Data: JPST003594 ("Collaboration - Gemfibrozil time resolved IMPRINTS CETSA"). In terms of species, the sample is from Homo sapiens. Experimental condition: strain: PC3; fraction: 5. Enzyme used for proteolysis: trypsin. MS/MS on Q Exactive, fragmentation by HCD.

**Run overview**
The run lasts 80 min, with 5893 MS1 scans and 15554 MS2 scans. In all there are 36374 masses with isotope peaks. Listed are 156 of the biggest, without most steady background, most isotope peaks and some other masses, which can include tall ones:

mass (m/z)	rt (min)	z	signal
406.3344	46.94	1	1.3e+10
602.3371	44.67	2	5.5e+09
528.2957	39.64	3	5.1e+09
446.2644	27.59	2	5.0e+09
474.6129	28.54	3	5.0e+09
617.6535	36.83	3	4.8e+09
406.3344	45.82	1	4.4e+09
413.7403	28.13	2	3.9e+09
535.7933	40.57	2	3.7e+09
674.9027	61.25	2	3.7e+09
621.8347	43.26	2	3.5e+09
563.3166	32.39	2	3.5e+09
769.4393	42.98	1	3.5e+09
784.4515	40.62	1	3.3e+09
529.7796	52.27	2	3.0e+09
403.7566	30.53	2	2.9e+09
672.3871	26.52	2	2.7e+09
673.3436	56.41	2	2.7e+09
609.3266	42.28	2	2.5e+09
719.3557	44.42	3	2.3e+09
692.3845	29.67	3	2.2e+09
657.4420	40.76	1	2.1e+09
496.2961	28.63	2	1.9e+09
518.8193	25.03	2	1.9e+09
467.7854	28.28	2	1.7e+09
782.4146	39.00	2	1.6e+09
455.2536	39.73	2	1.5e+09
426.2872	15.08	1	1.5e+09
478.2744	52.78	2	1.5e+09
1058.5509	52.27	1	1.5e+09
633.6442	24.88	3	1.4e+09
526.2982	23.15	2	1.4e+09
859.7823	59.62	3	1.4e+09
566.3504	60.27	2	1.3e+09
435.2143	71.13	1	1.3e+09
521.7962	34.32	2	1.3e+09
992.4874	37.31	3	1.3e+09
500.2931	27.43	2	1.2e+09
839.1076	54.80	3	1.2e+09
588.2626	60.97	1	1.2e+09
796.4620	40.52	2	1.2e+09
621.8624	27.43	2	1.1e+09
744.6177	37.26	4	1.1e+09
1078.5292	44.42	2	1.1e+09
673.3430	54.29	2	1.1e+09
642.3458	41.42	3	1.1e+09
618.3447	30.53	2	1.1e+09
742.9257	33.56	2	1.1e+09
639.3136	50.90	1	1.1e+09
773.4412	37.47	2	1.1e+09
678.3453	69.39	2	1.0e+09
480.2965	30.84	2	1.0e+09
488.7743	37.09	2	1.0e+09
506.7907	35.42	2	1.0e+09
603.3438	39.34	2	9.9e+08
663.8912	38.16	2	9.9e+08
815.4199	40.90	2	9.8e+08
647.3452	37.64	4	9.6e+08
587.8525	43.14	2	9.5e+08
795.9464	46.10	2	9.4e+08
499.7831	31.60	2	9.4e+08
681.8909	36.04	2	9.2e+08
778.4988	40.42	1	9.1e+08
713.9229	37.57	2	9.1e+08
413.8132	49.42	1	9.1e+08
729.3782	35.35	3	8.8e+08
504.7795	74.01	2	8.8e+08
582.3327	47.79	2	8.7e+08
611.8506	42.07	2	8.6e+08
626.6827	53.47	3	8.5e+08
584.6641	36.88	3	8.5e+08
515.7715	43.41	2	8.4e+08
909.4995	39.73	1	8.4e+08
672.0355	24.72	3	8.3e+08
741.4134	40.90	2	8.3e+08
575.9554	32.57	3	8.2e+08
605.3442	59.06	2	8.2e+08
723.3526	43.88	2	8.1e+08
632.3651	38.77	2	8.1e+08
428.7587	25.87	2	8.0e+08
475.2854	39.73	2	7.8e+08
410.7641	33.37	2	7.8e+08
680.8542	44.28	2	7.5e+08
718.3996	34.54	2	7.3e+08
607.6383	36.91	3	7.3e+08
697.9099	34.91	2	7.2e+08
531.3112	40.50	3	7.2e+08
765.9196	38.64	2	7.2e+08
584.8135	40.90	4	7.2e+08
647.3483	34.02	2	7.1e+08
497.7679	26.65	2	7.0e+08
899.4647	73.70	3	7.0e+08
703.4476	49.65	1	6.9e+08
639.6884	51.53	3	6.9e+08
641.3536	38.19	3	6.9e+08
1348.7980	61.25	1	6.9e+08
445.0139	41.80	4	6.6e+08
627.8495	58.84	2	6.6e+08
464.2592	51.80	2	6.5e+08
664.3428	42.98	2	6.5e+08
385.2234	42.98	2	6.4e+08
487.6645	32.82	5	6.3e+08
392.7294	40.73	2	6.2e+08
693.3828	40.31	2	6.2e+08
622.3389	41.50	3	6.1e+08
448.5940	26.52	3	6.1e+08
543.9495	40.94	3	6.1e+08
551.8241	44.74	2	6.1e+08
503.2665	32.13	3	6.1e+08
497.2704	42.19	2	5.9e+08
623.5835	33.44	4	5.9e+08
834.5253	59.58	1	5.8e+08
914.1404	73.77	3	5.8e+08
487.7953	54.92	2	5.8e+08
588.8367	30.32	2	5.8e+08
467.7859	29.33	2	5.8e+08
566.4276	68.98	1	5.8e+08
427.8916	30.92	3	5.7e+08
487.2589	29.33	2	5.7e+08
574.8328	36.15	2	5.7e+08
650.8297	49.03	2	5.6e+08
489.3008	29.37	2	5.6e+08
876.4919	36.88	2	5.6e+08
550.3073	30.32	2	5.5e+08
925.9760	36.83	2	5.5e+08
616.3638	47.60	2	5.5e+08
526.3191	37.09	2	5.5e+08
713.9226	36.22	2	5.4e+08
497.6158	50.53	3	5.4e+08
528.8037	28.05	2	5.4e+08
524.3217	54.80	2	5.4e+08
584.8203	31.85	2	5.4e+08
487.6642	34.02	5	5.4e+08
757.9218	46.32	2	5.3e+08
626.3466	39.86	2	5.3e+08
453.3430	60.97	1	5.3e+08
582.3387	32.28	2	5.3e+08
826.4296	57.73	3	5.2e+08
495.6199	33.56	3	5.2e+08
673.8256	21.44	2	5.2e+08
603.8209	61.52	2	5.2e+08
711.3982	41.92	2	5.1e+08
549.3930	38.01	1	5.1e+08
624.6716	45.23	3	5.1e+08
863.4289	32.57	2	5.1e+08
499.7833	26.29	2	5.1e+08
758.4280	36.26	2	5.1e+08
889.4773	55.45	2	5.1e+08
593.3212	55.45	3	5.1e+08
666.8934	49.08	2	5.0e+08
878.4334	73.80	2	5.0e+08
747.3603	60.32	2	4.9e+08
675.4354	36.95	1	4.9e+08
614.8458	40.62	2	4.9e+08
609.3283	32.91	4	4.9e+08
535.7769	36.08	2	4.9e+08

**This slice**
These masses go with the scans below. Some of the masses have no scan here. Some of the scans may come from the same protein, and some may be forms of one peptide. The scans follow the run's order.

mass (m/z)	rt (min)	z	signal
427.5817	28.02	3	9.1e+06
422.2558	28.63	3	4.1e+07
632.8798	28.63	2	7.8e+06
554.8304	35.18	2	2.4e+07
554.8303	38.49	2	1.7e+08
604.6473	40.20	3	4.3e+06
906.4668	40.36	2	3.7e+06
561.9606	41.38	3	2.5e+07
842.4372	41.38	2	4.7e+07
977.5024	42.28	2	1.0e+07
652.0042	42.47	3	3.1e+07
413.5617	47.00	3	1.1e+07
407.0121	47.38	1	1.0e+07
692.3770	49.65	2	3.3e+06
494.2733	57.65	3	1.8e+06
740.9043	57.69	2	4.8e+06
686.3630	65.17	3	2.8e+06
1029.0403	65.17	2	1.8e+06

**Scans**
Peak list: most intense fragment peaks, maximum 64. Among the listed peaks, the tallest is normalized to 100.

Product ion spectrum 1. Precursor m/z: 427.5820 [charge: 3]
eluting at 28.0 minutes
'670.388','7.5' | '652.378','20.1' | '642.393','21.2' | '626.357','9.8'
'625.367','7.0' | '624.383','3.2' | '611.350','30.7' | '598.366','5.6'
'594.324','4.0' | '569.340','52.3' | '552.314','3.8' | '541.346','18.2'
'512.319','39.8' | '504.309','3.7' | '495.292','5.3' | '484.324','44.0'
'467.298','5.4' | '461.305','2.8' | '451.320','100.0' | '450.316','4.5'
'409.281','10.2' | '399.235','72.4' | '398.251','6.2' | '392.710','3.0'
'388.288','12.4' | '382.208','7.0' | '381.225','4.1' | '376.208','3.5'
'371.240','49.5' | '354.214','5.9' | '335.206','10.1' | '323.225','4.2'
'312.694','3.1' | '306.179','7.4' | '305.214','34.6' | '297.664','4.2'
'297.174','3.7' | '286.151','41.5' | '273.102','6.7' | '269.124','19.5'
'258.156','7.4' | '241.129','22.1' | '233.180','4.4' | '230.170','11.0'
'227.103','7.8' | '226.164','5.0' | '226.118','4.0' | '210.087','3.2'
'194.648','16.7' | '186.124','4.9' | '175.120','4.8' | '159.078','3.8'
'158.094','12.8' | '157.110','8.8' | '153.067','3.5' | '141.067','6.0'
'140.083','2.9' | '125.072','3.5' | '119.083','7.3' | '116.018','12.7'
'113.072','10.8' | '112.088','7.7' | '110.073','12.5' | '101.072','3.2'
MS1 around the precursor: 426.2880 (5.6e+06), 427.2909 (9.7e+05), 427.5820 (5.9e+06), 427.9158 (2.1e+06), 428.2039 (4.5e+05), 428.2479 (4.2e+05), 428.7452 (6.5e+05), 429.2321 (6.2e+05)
Proposed peptide: REILGTC(cam)K(tmtpro)
Posterior probability: 99%
Labelled peaks:
ion	m/z
y1	451.320
y1^2	226.164
y2	611.350
y2^2	306.179
b2	286.151
b3	399.235
b4	512.319
b5	569.340
b6	670.388
y2-NH3	594.324
y2-NH3^2	297.664
y4-H2O^2	376.208
b2-NH3	269.124
b3-H2O	381.225
b3-NH3	382.208
b4-NH3	495.292
b5-NH3	552.314
b6-H2O	652.378
a2	258.156
a3	371.240
a4	484.324
a5	541.346
a6	642.393
int GT-H2O	141.067
int GT	159.078
R-NH3 immonium	112.088
tag ion	305.214

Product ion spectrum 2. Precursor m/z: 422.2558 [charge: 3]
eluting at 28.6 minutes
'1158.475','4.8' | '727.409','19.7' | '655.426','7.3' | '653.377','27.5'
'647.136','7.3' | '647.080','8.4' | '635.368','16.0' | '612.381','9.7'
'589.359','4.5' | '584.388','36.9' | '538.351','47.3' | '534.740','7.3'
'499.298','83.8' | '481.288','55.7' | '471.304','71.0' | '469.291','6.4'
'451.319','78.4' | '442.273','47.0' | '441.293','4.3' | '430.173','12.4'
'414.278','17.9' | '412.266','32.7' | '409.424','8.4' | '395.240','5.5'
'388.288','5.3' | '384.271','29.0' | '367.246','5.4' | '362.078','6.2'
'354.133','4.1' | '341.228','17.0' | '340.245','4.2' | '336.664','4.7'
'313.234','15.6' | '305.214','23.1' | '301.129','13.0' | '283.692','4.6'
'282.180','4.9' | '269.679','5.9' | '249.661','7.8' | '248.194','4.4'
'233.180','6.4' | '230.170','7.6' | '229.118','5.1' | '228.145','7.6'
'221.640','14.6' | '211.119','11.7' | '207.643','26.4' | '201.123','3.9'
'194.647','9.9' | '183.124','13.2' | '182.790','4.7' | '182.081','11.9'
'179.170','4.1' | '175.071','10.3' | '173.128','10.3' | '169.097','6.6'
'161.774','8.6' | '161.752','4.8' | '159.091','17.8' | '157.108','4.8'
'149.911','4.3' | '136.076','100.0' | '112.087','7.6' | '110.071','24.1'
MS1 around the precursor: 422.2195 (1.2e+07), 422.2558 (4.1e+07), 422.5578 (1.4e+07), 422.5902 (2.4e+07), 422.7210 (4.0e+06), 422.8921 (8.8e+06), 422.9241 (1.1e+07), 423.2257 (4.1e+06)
Proposed peptide: RALASIDSK(tmtpro)
Posterior probability: 99%
Labelled peaks:
ion	m/z
y1	451.319
y2	538.351
y2^2	269.679
y3	653.377
b2	228.145
b3	341.228
b4	412.266
b5	499.298
b6	612.381
b7	727.409
y3-H2O	635.368
b2-NH3	211.119
b4-NH3	395.240
b5-H2O	481.288
a3	313.234
a4	384.271
a5	471.304
a6	584.388
R-NH3 immonium	112.087
tag ion	305.214

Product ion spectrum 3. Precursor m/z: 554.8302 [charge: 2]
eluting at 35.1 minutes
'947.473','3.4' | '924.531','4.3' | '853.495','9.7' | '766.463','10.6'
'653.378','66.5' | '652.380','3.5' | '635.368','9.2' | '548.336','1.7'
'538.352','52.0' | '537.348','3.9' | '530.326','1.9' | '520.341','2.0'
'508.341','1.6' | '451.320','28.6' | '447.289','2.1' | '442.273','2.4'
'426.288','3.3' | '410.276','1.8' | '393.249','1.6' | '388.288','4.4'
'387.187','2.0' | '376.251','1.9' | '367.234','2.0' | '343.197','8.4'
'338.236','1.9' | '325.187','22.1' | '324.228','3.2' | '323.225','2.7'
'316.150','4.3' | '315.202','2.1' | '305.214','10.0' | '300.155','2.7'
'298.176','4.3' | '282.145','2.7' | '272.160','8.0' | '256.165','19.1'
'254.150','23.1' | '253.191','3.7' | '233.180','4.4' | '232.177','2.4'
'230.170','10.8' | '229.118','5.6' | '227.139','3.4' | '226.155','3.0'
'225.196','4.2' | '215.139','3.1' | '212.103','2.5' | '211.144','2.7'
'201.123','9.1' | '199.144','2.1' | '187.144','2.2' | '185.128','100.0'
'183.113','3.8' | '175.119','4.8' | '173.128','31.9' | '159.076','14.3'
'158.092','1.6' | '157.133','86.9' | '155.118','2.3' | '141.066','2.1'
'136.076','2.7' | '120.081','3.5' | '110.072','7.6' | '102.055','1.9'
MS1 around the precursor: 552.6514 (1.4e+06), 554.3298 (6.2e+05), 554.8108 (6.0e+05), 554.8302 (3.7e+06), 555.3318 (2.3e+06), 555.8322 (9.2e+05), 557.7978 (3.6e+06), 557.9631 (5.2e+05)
Relative to scan 2, the neutral mass is about 156.10 Da lighter. Recurring here: scan 2's y1, y2 and y3. Shifted by that mass: that scan's b3 to 185.128 (b2 here), b4 to 256.165 (b3 here), b5 to 343.197 (b4 here).
Proposed peptide: ALASIDSK(tmtpro)
Posterior probability: 99%
Labelled peaks:
ion	m/z
y1	451.320
y2	538.352
y3	653.378
y4	766.463
y5	853.495
y6	924.531
b2	185.128
b3	256.165
b4	343.197
y2-H2O	520.341
y3-H2O	635.368
b4-H2O	325.187
a2	157.133
a4	315.202
int AS-H2O	141.066
int AS	159.076
int SI-CO	173.128
int SI-H2O	183.113
int SI	201.123
int ID	229.118
int LAS-H2O	254.150
int LAS	272.160
int SID	316.150
int ASID	387.187
tag ion	305.214

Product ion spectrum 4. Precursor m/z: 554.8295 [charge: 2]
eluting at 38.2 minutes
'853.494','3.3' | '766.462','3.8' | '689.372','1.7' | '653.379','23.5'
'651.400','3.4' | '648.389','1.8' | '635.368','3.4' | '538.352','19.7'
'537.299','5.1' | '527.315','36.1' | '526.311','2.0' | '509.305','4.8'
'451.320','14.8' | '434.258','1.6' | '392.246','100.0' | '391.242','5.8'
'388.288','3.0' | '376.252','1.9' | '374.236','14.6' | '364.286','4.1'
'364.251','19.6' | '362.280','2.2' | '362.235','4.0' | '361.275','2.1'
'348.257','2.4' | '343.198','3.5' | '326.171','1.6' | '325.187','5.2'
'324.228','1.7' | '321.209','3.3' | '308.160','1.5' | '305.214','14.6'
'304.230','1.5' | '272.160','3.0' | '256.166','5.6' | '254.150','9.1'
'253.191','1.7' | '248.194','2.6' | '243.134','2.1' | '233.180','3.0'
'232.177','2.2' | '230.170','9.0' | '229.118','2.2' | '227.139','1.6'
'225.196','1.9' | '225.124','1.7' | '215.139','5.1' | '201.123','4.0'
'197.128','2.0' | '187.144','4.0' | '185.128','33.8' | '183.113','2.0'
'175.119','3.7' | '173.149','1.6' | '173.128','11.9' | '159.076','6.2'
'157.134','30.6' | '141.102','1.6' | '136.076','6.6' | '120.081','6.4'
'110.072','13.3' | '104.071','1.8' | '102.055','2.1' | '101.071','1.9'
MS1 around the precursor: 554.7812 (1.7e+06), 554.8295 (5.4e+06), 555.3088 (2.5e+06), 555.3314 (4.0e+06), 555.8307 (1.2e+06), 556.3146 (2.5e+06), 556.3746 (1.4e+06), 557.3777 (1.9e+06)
Same precursor as scan 3, but 3 min later. Recurring here: that scan's b2, b3, b4, y1, y2, y3, y4 and y5.
Proposed peptide: ALASIDSK(tmtpro)
Posterior probability: 99%
Labelled peaks:
ion	m/z
y1	451.320
y2	538.352
y3	653.379
y4	766.462
y5	853.494
b2	185.128
b3	256.166
b4	343.198
y3-H2O	635.368
b4-H2O	325.187
a2	157.134
int LAS-H2O	254.150
int LAS	272.160
tag ion	305.214

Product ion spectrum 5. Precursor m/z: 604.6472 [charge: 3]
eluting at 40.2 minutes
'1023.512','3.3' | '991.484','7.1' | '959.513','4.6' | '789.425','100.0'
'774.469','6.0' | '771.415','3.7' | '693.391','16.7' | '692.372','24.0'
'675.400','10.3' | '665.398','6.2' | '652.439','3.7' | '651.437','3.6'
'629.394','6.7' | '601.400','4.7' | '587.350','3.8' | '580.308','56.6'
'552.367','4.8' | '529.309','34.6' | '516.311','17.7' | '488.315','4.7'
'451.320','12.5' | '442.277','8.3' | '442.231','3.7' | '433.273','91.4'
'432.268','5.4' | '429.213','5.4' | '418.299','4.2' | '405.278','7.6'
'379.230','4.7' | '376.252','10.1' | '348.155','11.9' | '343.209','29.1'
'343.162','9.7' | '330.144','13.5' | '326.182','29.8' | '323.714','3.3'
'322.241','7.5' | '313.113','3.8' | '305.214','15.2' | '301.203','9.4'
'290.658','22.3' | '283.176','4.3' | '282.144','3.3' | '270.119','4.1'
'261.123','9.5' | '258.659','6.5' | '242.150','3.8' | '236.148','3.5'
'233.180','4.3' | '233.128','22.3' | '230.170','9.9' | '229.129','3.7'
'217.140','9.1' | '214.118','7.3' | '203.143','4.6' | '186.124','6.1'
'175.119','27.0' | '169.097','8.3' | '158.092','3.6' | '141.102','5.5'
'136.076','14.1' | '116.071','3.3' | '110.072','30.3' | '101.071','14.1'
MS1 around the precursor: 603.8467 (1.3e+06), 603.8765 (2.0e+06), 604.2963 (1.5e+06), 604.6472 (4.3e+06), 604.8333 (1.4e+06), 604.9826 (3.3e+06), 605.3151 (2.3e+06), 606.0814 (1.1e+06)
Proposed peptide: (tmtpro)-QM(ox)LQSDPYSVPAR
Posterior probability: 99%
Labelled peaks:
ion	m/z
y1	175.119
y3	343.209
y4	442.277
y5	529.309
y6	692.372
y7	789.425
y9	991.484
b1	433.273
b2	580.308
b3	693.391
b6	1023.512
y1-NH3	158.092
y2-NH3	229.129
y3-NH3	326.182
y7-H2O	771.415
b2-CH4SO	516.311
b3-CH4SO	629.394
b6-CH4SO	959.513
a1	405.278
a3	665.398
int PA-CO	141.102
int PA	169.097
int PY-CO	233.128
int LQ	242.150
int PY	261.123
int PYS-H2O	330.144
int PYS	348.155
Q immonium	101.071
Y immonium	136.076
tag ion	305.214

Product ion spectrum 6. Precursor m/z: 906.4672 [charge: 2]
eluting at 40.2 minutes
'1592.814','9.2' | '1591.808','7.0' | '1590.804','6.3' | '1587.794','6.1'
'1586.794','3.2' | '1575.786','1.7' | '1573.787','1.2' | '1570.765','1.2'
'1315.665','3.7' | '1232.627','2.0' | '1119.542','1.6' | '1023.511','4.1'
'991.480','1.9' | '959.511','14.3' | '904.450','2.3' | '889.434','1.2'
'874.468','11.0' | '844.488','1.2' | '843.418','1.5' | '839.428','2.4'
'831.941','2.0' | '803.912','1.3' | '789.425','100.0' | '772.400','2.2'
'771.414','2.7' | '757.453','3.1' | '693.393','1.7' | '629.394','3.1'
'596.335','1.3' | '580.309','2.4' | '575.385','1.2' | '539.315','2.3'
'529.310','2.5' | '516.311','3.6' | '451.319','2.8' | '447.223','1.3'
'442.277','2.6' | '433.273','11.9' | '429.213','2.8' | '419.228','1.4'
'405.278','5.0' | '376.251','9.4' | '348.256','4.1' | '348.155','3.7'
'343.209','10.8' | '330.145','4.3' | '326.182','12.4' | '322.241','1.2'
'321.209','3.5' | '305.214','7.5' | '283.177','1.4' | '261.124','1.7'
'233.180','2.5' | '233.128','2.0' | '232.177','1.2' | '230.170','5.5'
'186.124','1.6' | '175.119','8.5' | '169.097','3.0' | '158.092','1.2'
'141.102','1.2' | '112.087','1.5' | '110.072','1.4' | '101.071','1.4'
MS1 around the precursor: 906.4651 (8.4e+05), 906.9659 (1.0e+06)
The same neutral mass as scan 5, at another charge and at about the same time. Recurring here: that scan's b3, b6, y1, y3, y4, y5, y7 and y9.
Proposed peptide: (tmtpro)-QM(ox)LQSDPYSVPAR
Posterior probability: 99%
Labelled peaks:
ion	m/z
y1	175.119
y3	343.209
y4	442.277
y5	529.310
y7	789.425
y8	904.450
y9	991.480
y10	1119.542
y11	1232.627
b1	433.273
b2	580.309
b3	693.393
b6	1023.511
y1-NH3	158.092
y3-NH3	326.182
y7-H2O	771.414
y7-NH3	772.400
y12-CH4SO	1315.665
b2-CH4SO	516.311
b3-CH4SO	629.394
b4-CH4SO	757.453
b5-CH4SO	844.488
b6-CH4SO	959.511
a1	405.278
prec-CH4SO^2	874.468
int PA-CO	141.102
int PA	169.097
int PY-CO	233.128
int PY	261.124
int PYS-H2O	330.145
int PYS	348.155
int PYSV	447.223
Q immonium	101.071
R-NH3 immonium	112.087
tag ion	305.214

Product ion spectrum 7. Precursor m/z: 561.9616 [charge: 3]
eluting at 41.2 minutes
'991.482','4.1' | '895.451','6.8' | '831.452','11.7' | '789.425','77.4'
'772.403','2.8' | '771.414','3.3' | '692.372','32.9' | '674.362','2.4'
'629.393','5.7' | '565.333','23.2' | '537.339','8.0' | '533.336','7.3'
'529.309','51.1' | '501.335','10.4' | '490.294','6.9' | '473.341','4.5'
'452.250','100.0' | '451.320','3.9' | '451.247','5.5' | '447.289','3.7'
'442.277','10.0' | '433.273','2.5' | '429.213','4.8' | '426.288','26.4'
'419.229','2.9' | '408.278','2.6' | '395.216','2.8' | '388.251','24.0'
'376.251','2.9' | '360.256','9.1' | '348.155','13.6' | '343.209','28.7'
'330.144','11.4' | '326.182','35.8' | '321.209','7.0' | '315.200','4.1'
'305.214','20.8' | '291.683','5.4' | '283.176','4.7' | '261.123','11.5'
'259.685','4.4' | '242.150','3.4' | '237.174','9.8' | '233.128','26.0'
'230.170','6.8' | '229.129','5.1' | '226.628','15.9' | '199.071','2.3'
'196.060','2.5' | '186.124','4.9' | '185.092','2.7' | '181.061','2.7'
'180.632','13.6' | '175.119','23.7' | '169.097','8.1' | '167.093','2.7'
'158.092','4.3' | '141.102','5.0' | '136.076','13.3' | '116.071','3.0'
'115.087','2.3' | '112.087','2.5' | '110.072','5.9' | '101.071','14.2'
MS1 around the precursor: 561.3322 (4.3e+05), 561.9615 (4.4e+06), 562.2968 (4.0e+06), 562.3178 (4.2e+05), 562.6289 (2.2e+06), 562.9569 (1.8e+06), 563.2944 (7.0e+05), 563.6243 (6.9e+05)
Compared with scan 5, this peptide measures about 128.06 Da lighter. Shared peaks include that scan's y1, y3, y4, y5, y6, y7 and y9. Moved by the same mass: that scan's b2 to 452.250 (b1 here), b3 to 565.333 (b2 here), b6 to 895.451 (b5 here).
Proposed peptide: (tmtpro)-M(ox)LQSDPYSVPAR
Posterior probability: 99%
Labelled peaks:
ion	m/z
y1	175.119
y3	343.209
y4	442.277
y5	529.309
y6	692.372
y7	789.425
y7^2	395.216
y9	991.482
b1	452.250
b2	565.333
b5	895.451
y1-NH3	158.092
y2-NH3	229.129
y3-NH3	326.182
y6-H2O	674.362
y7-H2O	771.414
y7-NH3	772.403
b2-CH4SO	501.335
b3-CH4SO	629.393
b5-CH4SO	831.452
a2	537.339
int PA-CO	141.102
int PA	169.097
int PY-CO	233.128
int LQ	242.150
int PY	261.123
int PYS-H2O	330.144
int PYS	348.155
Q immonium	101.071
R-NH3 immonium	112.087
Y immonium	136.076
tag ion	305.214

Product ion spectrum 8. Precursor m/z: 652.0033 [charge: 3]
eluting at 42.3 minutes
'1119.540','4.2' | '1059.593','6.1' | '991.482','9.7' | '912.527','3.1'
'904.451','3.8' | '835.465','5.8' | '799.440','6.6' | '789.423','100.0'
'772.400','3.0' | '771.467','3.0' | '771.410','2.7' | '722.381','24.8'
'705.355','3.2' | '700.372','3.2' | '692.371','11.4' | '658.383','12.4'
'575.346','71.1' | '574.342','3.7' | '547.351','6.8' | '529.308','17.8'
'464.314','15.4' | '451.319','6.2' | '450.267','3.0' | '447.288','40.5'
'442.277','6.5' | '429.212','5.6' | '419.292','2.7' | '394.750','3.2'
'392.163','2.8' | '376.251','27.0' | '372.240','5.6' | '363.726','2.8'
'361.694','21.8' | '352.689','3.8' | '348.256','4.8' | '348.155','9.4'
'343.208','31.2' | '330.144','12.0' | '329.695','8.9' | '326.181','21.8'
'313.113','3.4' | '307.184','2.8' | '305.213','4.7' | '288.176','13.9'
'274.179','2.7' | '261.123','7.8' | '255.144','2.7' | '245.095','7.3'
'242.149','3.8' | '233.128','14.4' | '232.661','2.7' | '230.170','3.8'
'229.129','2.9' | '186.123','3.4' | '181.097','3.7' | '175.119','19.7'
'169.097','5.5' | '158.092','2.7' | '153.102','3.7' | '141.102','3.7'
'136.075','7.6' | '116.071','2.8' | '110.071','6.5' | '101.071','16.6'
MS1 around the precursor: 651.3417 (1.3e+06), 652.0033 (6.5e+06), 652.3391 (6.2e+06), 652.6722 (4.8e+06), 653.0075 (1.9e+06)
Relative to scan 6, the neutral mass is about 142.07 Da heavier. Shared peaks include scan 6's y1, y3, y4, y5, y7, y8, y9 and y10. Shifted by that mass: that scan's b1 to 575.346 (b3 here), b2 to 722.381 (b4 here), b3 to 835.465 (b5 here).
Proposed peptide: (tmtpro)-AAQM(ox)LQSDPYSVPAR
Posterior probability: 99%
Labelled peaks:
ion	m/z
y1	175.119
y3	343.208
y4	442.277
y5	529.308
y6	692.371
y7	789.423
y8	904.451
y9	991.482
y10	1119.540
b1	376.251
b2	447.288
b3	575.346
b4	722.381
b5	835.465
y1-NH3	158.092
y2-NH3	229.129
y3-NH3	326.181
y7-H2O	771.410
y7-NH3	772.400
b4-CH4SO	658.383
b4-NH3	705.355
b5-CH4SO	771.467
a1	348.256
a2	419.292
a3	547.351
int PA-CO	141.102
int PA	169.097
int PY-CO	233.128
int LQ	242.149
int PY	261.123
int PYS-H2O	330.144
int PYS	348.155
Q immonium	101.071
Y immonium	136.075
tag ion	305.213

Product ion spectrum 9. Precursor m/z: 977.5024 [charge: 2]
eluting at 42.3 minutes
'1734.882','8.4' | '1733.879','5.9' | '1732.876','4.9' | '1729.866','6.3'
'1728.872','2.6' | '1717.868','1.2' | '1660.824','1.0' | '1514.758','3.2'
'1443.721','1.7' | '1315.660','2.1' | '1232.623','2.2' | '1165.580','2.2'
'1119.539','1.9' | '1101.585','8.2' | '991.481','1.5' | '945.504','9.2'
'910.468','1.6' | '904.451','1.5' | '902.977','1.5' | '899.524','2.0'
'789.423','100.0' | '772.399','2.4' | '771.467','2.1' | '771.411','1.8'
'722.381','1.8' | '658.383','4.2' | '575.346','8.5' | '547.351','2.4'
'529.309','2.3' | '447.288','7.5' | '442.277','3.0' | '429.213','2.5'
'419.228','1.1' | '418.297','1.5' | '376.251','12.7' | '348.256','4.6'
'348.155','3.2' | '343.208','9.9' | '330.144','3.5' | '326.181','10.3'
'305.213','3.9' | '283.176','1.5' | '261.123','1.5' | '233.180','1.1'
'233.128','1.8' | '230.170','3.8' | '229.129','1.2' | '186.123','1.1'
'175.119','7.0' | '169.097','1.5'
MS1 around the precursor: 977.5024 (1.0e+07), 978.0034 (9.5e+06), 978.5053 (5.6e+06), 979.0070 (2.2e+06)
The same neutral mass as scan 8, at another charge and at about the same time. The peaks in common include scan 8's y1, y3, y4, y5, y7, y8, y9 and y10.
Proposed peptide: (tmtpro)-AAQM(ox)LQSDPYSVPAR
Posterior probability: 99%
Labelled peaks:
ion	m/z
y1	175.119
y3	343.208
y4	442.277
y5	529.309
y7	789.423
y8	904.451
y9	991.481
y10	1119.539
y11	1232.623
b1	376.251
b2	447.288
b3	575.346
b4	722.381
b8	1165.580
y2-NH3	229.129
y3-NH3	326.181
y7-H2O	771.411
y7-NH3	772.399
y12-CH4SO	1315.660
y13-CH4SO	1443.721
y14-CH4SO	1514.758
b4-CH4SO	658.383
b5-CH4SO	771.467
b6-CH4SO	899.524
b6-H2O	945.504
b8-CH4SO	1101.585
a1	348.256
a3	547.351
int PA	169.097
int PY-CO	233.128
int PY	261.123
int PYS-H2O	330.144
int PYS	348.155
tag ion	305.213

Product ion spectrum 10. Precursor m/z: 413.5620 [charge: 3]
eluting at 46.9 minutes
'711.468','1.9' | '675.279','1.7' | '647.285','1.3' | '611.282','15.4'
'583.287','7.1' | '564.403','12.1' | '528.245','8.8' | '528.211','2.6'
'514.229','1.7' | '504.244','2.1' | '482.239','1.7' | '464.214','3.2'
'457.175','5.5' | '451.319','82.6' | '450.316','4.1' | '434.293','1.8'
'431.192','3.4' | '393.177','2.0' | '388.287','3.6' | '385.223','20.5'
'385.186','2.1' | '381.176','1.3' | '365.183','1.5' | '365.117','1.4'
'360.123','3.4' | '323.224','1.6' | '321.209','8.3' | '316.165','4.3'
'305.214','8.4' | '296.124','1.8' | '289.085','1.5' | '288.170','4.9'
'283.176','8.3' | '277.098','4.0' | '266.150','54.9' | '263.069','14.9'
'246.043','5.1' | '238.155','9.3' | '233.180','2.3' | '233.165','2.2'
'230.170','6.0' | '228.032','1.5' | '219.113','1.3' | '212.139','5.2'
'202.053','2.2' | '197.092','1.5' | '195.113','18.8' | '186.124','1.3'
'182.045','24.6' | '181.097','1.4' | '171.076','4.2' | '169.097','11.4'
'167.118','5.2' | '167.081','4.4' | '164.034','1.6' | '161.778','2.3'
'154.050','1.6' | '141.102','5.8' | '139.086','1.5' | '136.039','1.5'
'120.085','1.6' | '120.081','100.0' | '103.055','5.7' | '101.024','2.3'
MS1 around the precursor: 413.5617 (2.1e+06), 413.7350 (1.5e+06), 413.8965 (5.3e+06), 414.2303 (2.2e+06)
Proposed peptide: DM(ox)PPAFIK(tmtpro)
Posterior probability: 98%
Labelled peaks:
ion	m/z
y1	451.319
y2	564.403
y3	711.468
b2	263.069
b3	360.123
b4	457.175
b5	528.211
b6	675.279
y1-NH3	434.293
b3-CH4SO	296.124
b4-CH4SO	393.177
b5-CH4SO	464.214
b6-CH4SO	611.282
a6	647.285
int PA-CO	141.102
int PP-CO	167.118
int PA	169.097
int PP	195.113
int AF	219.113
int PPA	266.150
int PAF	316.165
F immonium	120.081
tag ion	305.214

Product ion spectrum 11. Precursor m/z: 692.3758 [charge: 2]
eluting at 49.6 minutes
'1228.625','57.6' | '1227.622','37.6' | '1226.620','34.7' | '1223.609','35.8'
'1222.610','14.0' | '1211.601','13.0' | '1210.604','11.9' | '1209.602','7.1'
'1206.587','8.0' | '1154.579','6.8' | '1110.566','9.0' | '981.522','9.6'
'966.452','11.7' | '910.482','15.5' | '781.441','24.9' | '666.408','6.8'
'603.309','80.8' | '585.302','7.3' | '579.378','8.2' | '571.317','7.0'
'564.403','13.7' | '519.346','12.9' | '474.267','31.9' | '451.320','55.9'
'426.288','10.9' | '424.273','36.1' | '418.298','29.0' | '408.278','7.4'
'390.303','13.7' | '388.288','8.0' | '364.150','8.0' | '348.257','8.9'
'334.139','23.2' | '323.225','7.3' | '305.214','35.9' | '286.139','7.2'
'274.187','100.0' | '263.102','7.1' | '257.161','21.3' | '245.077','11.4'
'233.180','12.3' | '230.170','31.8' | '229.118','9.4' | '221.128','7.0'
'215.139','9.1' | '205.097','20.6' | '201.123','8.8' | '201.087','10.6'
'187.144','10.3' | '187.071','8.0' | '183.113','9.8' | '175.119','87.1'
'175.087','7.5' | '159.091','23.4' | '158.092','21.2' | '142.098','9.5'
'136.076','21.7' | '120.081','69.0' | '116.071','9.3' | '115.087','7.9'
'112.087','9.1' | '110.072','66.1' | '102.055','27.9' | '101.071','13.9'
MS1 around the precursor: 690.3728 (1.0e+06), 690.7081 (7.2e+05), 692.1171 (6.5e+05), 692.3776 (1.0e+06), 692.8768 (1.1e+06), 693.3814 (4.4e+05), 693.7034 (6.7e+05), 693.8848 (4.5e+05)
Proposed peptide: (tmtpro)-LTFDEAEVR
Posterior probability: 99%
Labelled peaks:
ion	m/z
y1	175.119
y2	274.187
y4	474.267
y5	603.309
y8	966.452
b1	418.298
b2	519.346
b3	666.408
b4	781.441
b5	910.482
b6	981.522
b7	1110.566
y1-NH3	158.092
y2-NH3	257.161
y5-H2O	585.302
a1	390.303
int EA	201.087
int EV-CO	201.123
int EV	229.118
int DE	245.077
int FD	263.102
int TFD	364.150
E immonium	102.055
R-NH3 immonium	112.087
F immonium	120.081
tag ion	305.214

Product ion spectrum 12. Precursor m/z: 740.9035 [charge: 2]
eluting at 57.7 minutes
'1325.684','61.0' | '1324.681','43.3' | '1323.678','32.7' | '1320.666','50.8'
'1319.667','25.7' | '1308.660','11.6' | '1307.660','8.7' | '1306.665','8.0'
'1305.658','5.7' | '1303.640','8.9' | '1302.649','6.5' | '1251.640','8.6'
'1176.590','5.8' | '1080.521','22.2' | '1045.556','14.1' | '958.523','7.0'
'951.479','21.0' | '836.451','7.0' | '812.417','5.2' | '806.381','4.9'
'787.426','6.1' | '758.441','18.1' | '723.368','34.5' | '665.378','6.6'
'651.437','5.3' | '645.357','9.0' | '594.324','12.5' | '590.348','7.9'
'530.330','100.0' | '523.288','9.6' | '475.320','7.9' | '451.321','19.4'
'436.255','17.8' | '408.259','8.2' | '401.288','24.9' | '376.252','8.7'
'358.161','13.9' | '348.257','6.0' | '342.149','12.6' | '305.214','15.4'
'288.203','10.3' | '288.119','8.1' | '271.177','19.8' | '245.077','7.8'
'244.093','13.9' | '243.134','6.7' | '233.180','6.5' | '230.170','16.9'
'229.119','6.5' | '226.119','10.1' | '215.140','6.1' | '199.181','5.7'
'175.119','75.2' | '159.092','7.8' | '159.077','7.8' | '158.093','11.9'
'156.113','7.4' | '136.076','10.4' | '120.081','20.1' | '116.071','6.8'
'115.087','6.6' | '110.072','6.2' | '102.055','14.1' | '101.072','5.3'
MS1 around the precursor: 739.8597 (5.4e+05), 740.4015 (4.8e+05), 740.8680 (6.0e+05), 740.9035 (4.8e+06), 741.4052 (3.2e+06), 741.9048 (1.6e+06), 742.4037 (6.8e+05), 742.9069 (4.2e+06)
Proposed peptide: (tmtpro)-MSAEIN(deam)EIIR
Posterior probability: 99%
Labelled peaks:
ion	m/z
y1	175.119
y2	288.203
y3	401.288
y4	530.330
y5	645.357
y6	758.441
y8	958.523
y9	1045.556
b1	436.255
b2	523.288
b3	594.324
b4	723.368
b5	836.451
b6	951.479
b7	1080.521
y1-NH3	158.093
y2-NH3	271.177
a1	408.259
int SA	159.077
int EI-CO	215.140
int IN(deam)	229.119
int EI	243.134
int N(deam)E	245.077
int SAE	288.119
int EIN(deam)	358.161
E immonium	102.055
tag ion	305.214

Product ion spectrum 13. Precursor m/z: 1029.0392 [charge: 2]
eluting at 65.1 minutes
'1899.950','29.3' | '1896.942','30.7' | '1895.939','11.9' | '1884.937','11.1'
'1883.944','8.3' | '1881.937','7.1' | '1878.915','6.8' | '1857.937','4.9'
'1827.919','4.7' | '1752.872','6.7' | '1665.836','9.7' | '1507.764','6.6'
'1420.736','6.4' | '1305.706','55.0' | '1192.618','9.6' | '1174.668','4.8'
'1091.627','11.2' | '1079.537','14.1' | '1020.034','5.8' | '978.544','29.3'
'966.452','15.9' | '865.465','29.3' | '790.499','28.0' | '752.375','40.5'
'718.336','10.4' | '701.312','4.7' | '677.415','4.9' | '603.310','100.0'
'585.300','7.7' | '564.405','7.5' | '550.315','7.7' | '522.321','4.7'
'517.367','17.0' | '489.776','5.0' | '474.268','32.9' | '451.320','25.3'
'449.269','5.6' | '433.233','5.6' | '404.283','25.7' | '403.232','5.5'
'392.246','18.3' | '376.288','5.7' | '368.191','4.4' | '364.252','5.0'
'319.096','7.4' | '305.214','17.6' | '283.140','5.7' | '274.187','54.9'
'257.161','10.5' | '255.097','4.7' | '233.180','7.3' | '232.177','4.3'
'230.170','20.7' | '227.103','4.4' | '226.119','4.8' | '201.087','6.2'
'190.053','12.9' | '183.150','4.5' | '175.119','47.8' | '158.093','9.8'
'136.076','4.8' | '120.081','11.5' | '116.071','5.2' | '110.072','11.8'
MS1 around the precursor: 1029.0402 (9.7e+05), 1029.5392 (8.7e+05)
Against scan 11, the neutral mass is about 673.33 Da heavier. Shared peaks include scan 11's y1, y2, y4, y5 and y8. Moved by the same mass: that scan's b1 to 1091.627 (b8 here).
Proposed peptide: (tmtpro)-SGTSDLLLTFDEAEVR
Posterior probability: 99%
Labelled peaks:
ion	m/z
y1	175.119
y2	274.187
y3	403.232
y4	474.268
y5	603.310
y6	718.336
y8	966.452
y9	1079.537
y10	1192.618
y11	1305.706
y12	1420.736
y13	1507.764
y15	1665.836
b1	392.246
b2	449.269
b3	550.315
b5	752.375
b6	865.465
b7	978.544
b8	1091.627
y1-NH3	158.093
y2-NH3	257.161
y5-H2O	585.300
y6-NH3	701.312
b9-H2O	1174.668
a1	364.252
a3	522.321
prec-H2O^2	1020.034
int EA	201.087
F immonium	120.081
tag ion	305.214

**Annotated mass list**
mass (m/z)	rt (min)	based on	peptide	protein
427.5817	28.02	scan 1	REILGTC(cam)K(tmtpro)	VCL
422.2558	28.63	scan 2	RALASIDSK(tmtpro)	VCL
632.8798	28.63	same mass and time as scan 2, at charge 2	RALASIDSK(tmtpro)	VCL
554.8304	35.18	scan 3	ALASIDSK(tmtpro)	VCL
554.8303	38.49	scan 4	ALASIDSK(tmtpro)	VCL
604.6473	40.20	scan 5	(tmtpro)-QM(ox)LQSDPYSVPAR	VCL
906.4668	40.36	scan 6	(tmtpro)-QM(ox)LQSDPYSVPAR	VCL
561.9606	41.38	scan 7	(tmtpro)-M(ox)LQSDPYSVPAR	VCL
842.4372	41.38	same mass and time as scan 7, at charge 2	(tmtpro)-M(ox)LQSDPYSVPAR	VCL
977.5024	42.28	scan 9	(tmtpro)-AAQM(ox)LQSDPYSVPAR	VCL
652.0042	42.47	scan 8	(tmtpro)-AAQM(ox)LQSDPYSVPAR	VCL
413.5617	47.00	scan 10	DM(ox)PPAFIK(tmtpro)	VCL
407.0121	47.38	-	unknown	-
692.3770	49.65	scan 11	(tmtpro)-LTFDEAEVR	VCL
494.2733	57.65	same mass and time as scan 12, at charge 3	(tmtpro)-MSAEIN(deam)EIIR	VCL
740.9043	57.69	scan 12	(tmtpro)-MSAEIN(deam)EIIR	VCL
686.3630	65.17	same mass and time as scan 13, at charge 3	(tmtpro)-SGTSDLLLTFDEAEVR	VCL
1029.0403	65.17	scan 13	(tmtpro)-SGTSDLLLTFDEAEVR	VCL

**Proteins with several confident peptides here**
- Scans 1, 2, 3, 4, 5, 6, 7, 8, 9, 10, 11, 12 and 13: 10 peptides of Vinculin (VCL, P18206). These scans cover residues 73-80, 91-105, 117-132, 237-246, 268-276 and 319-326 of its 1134 residues.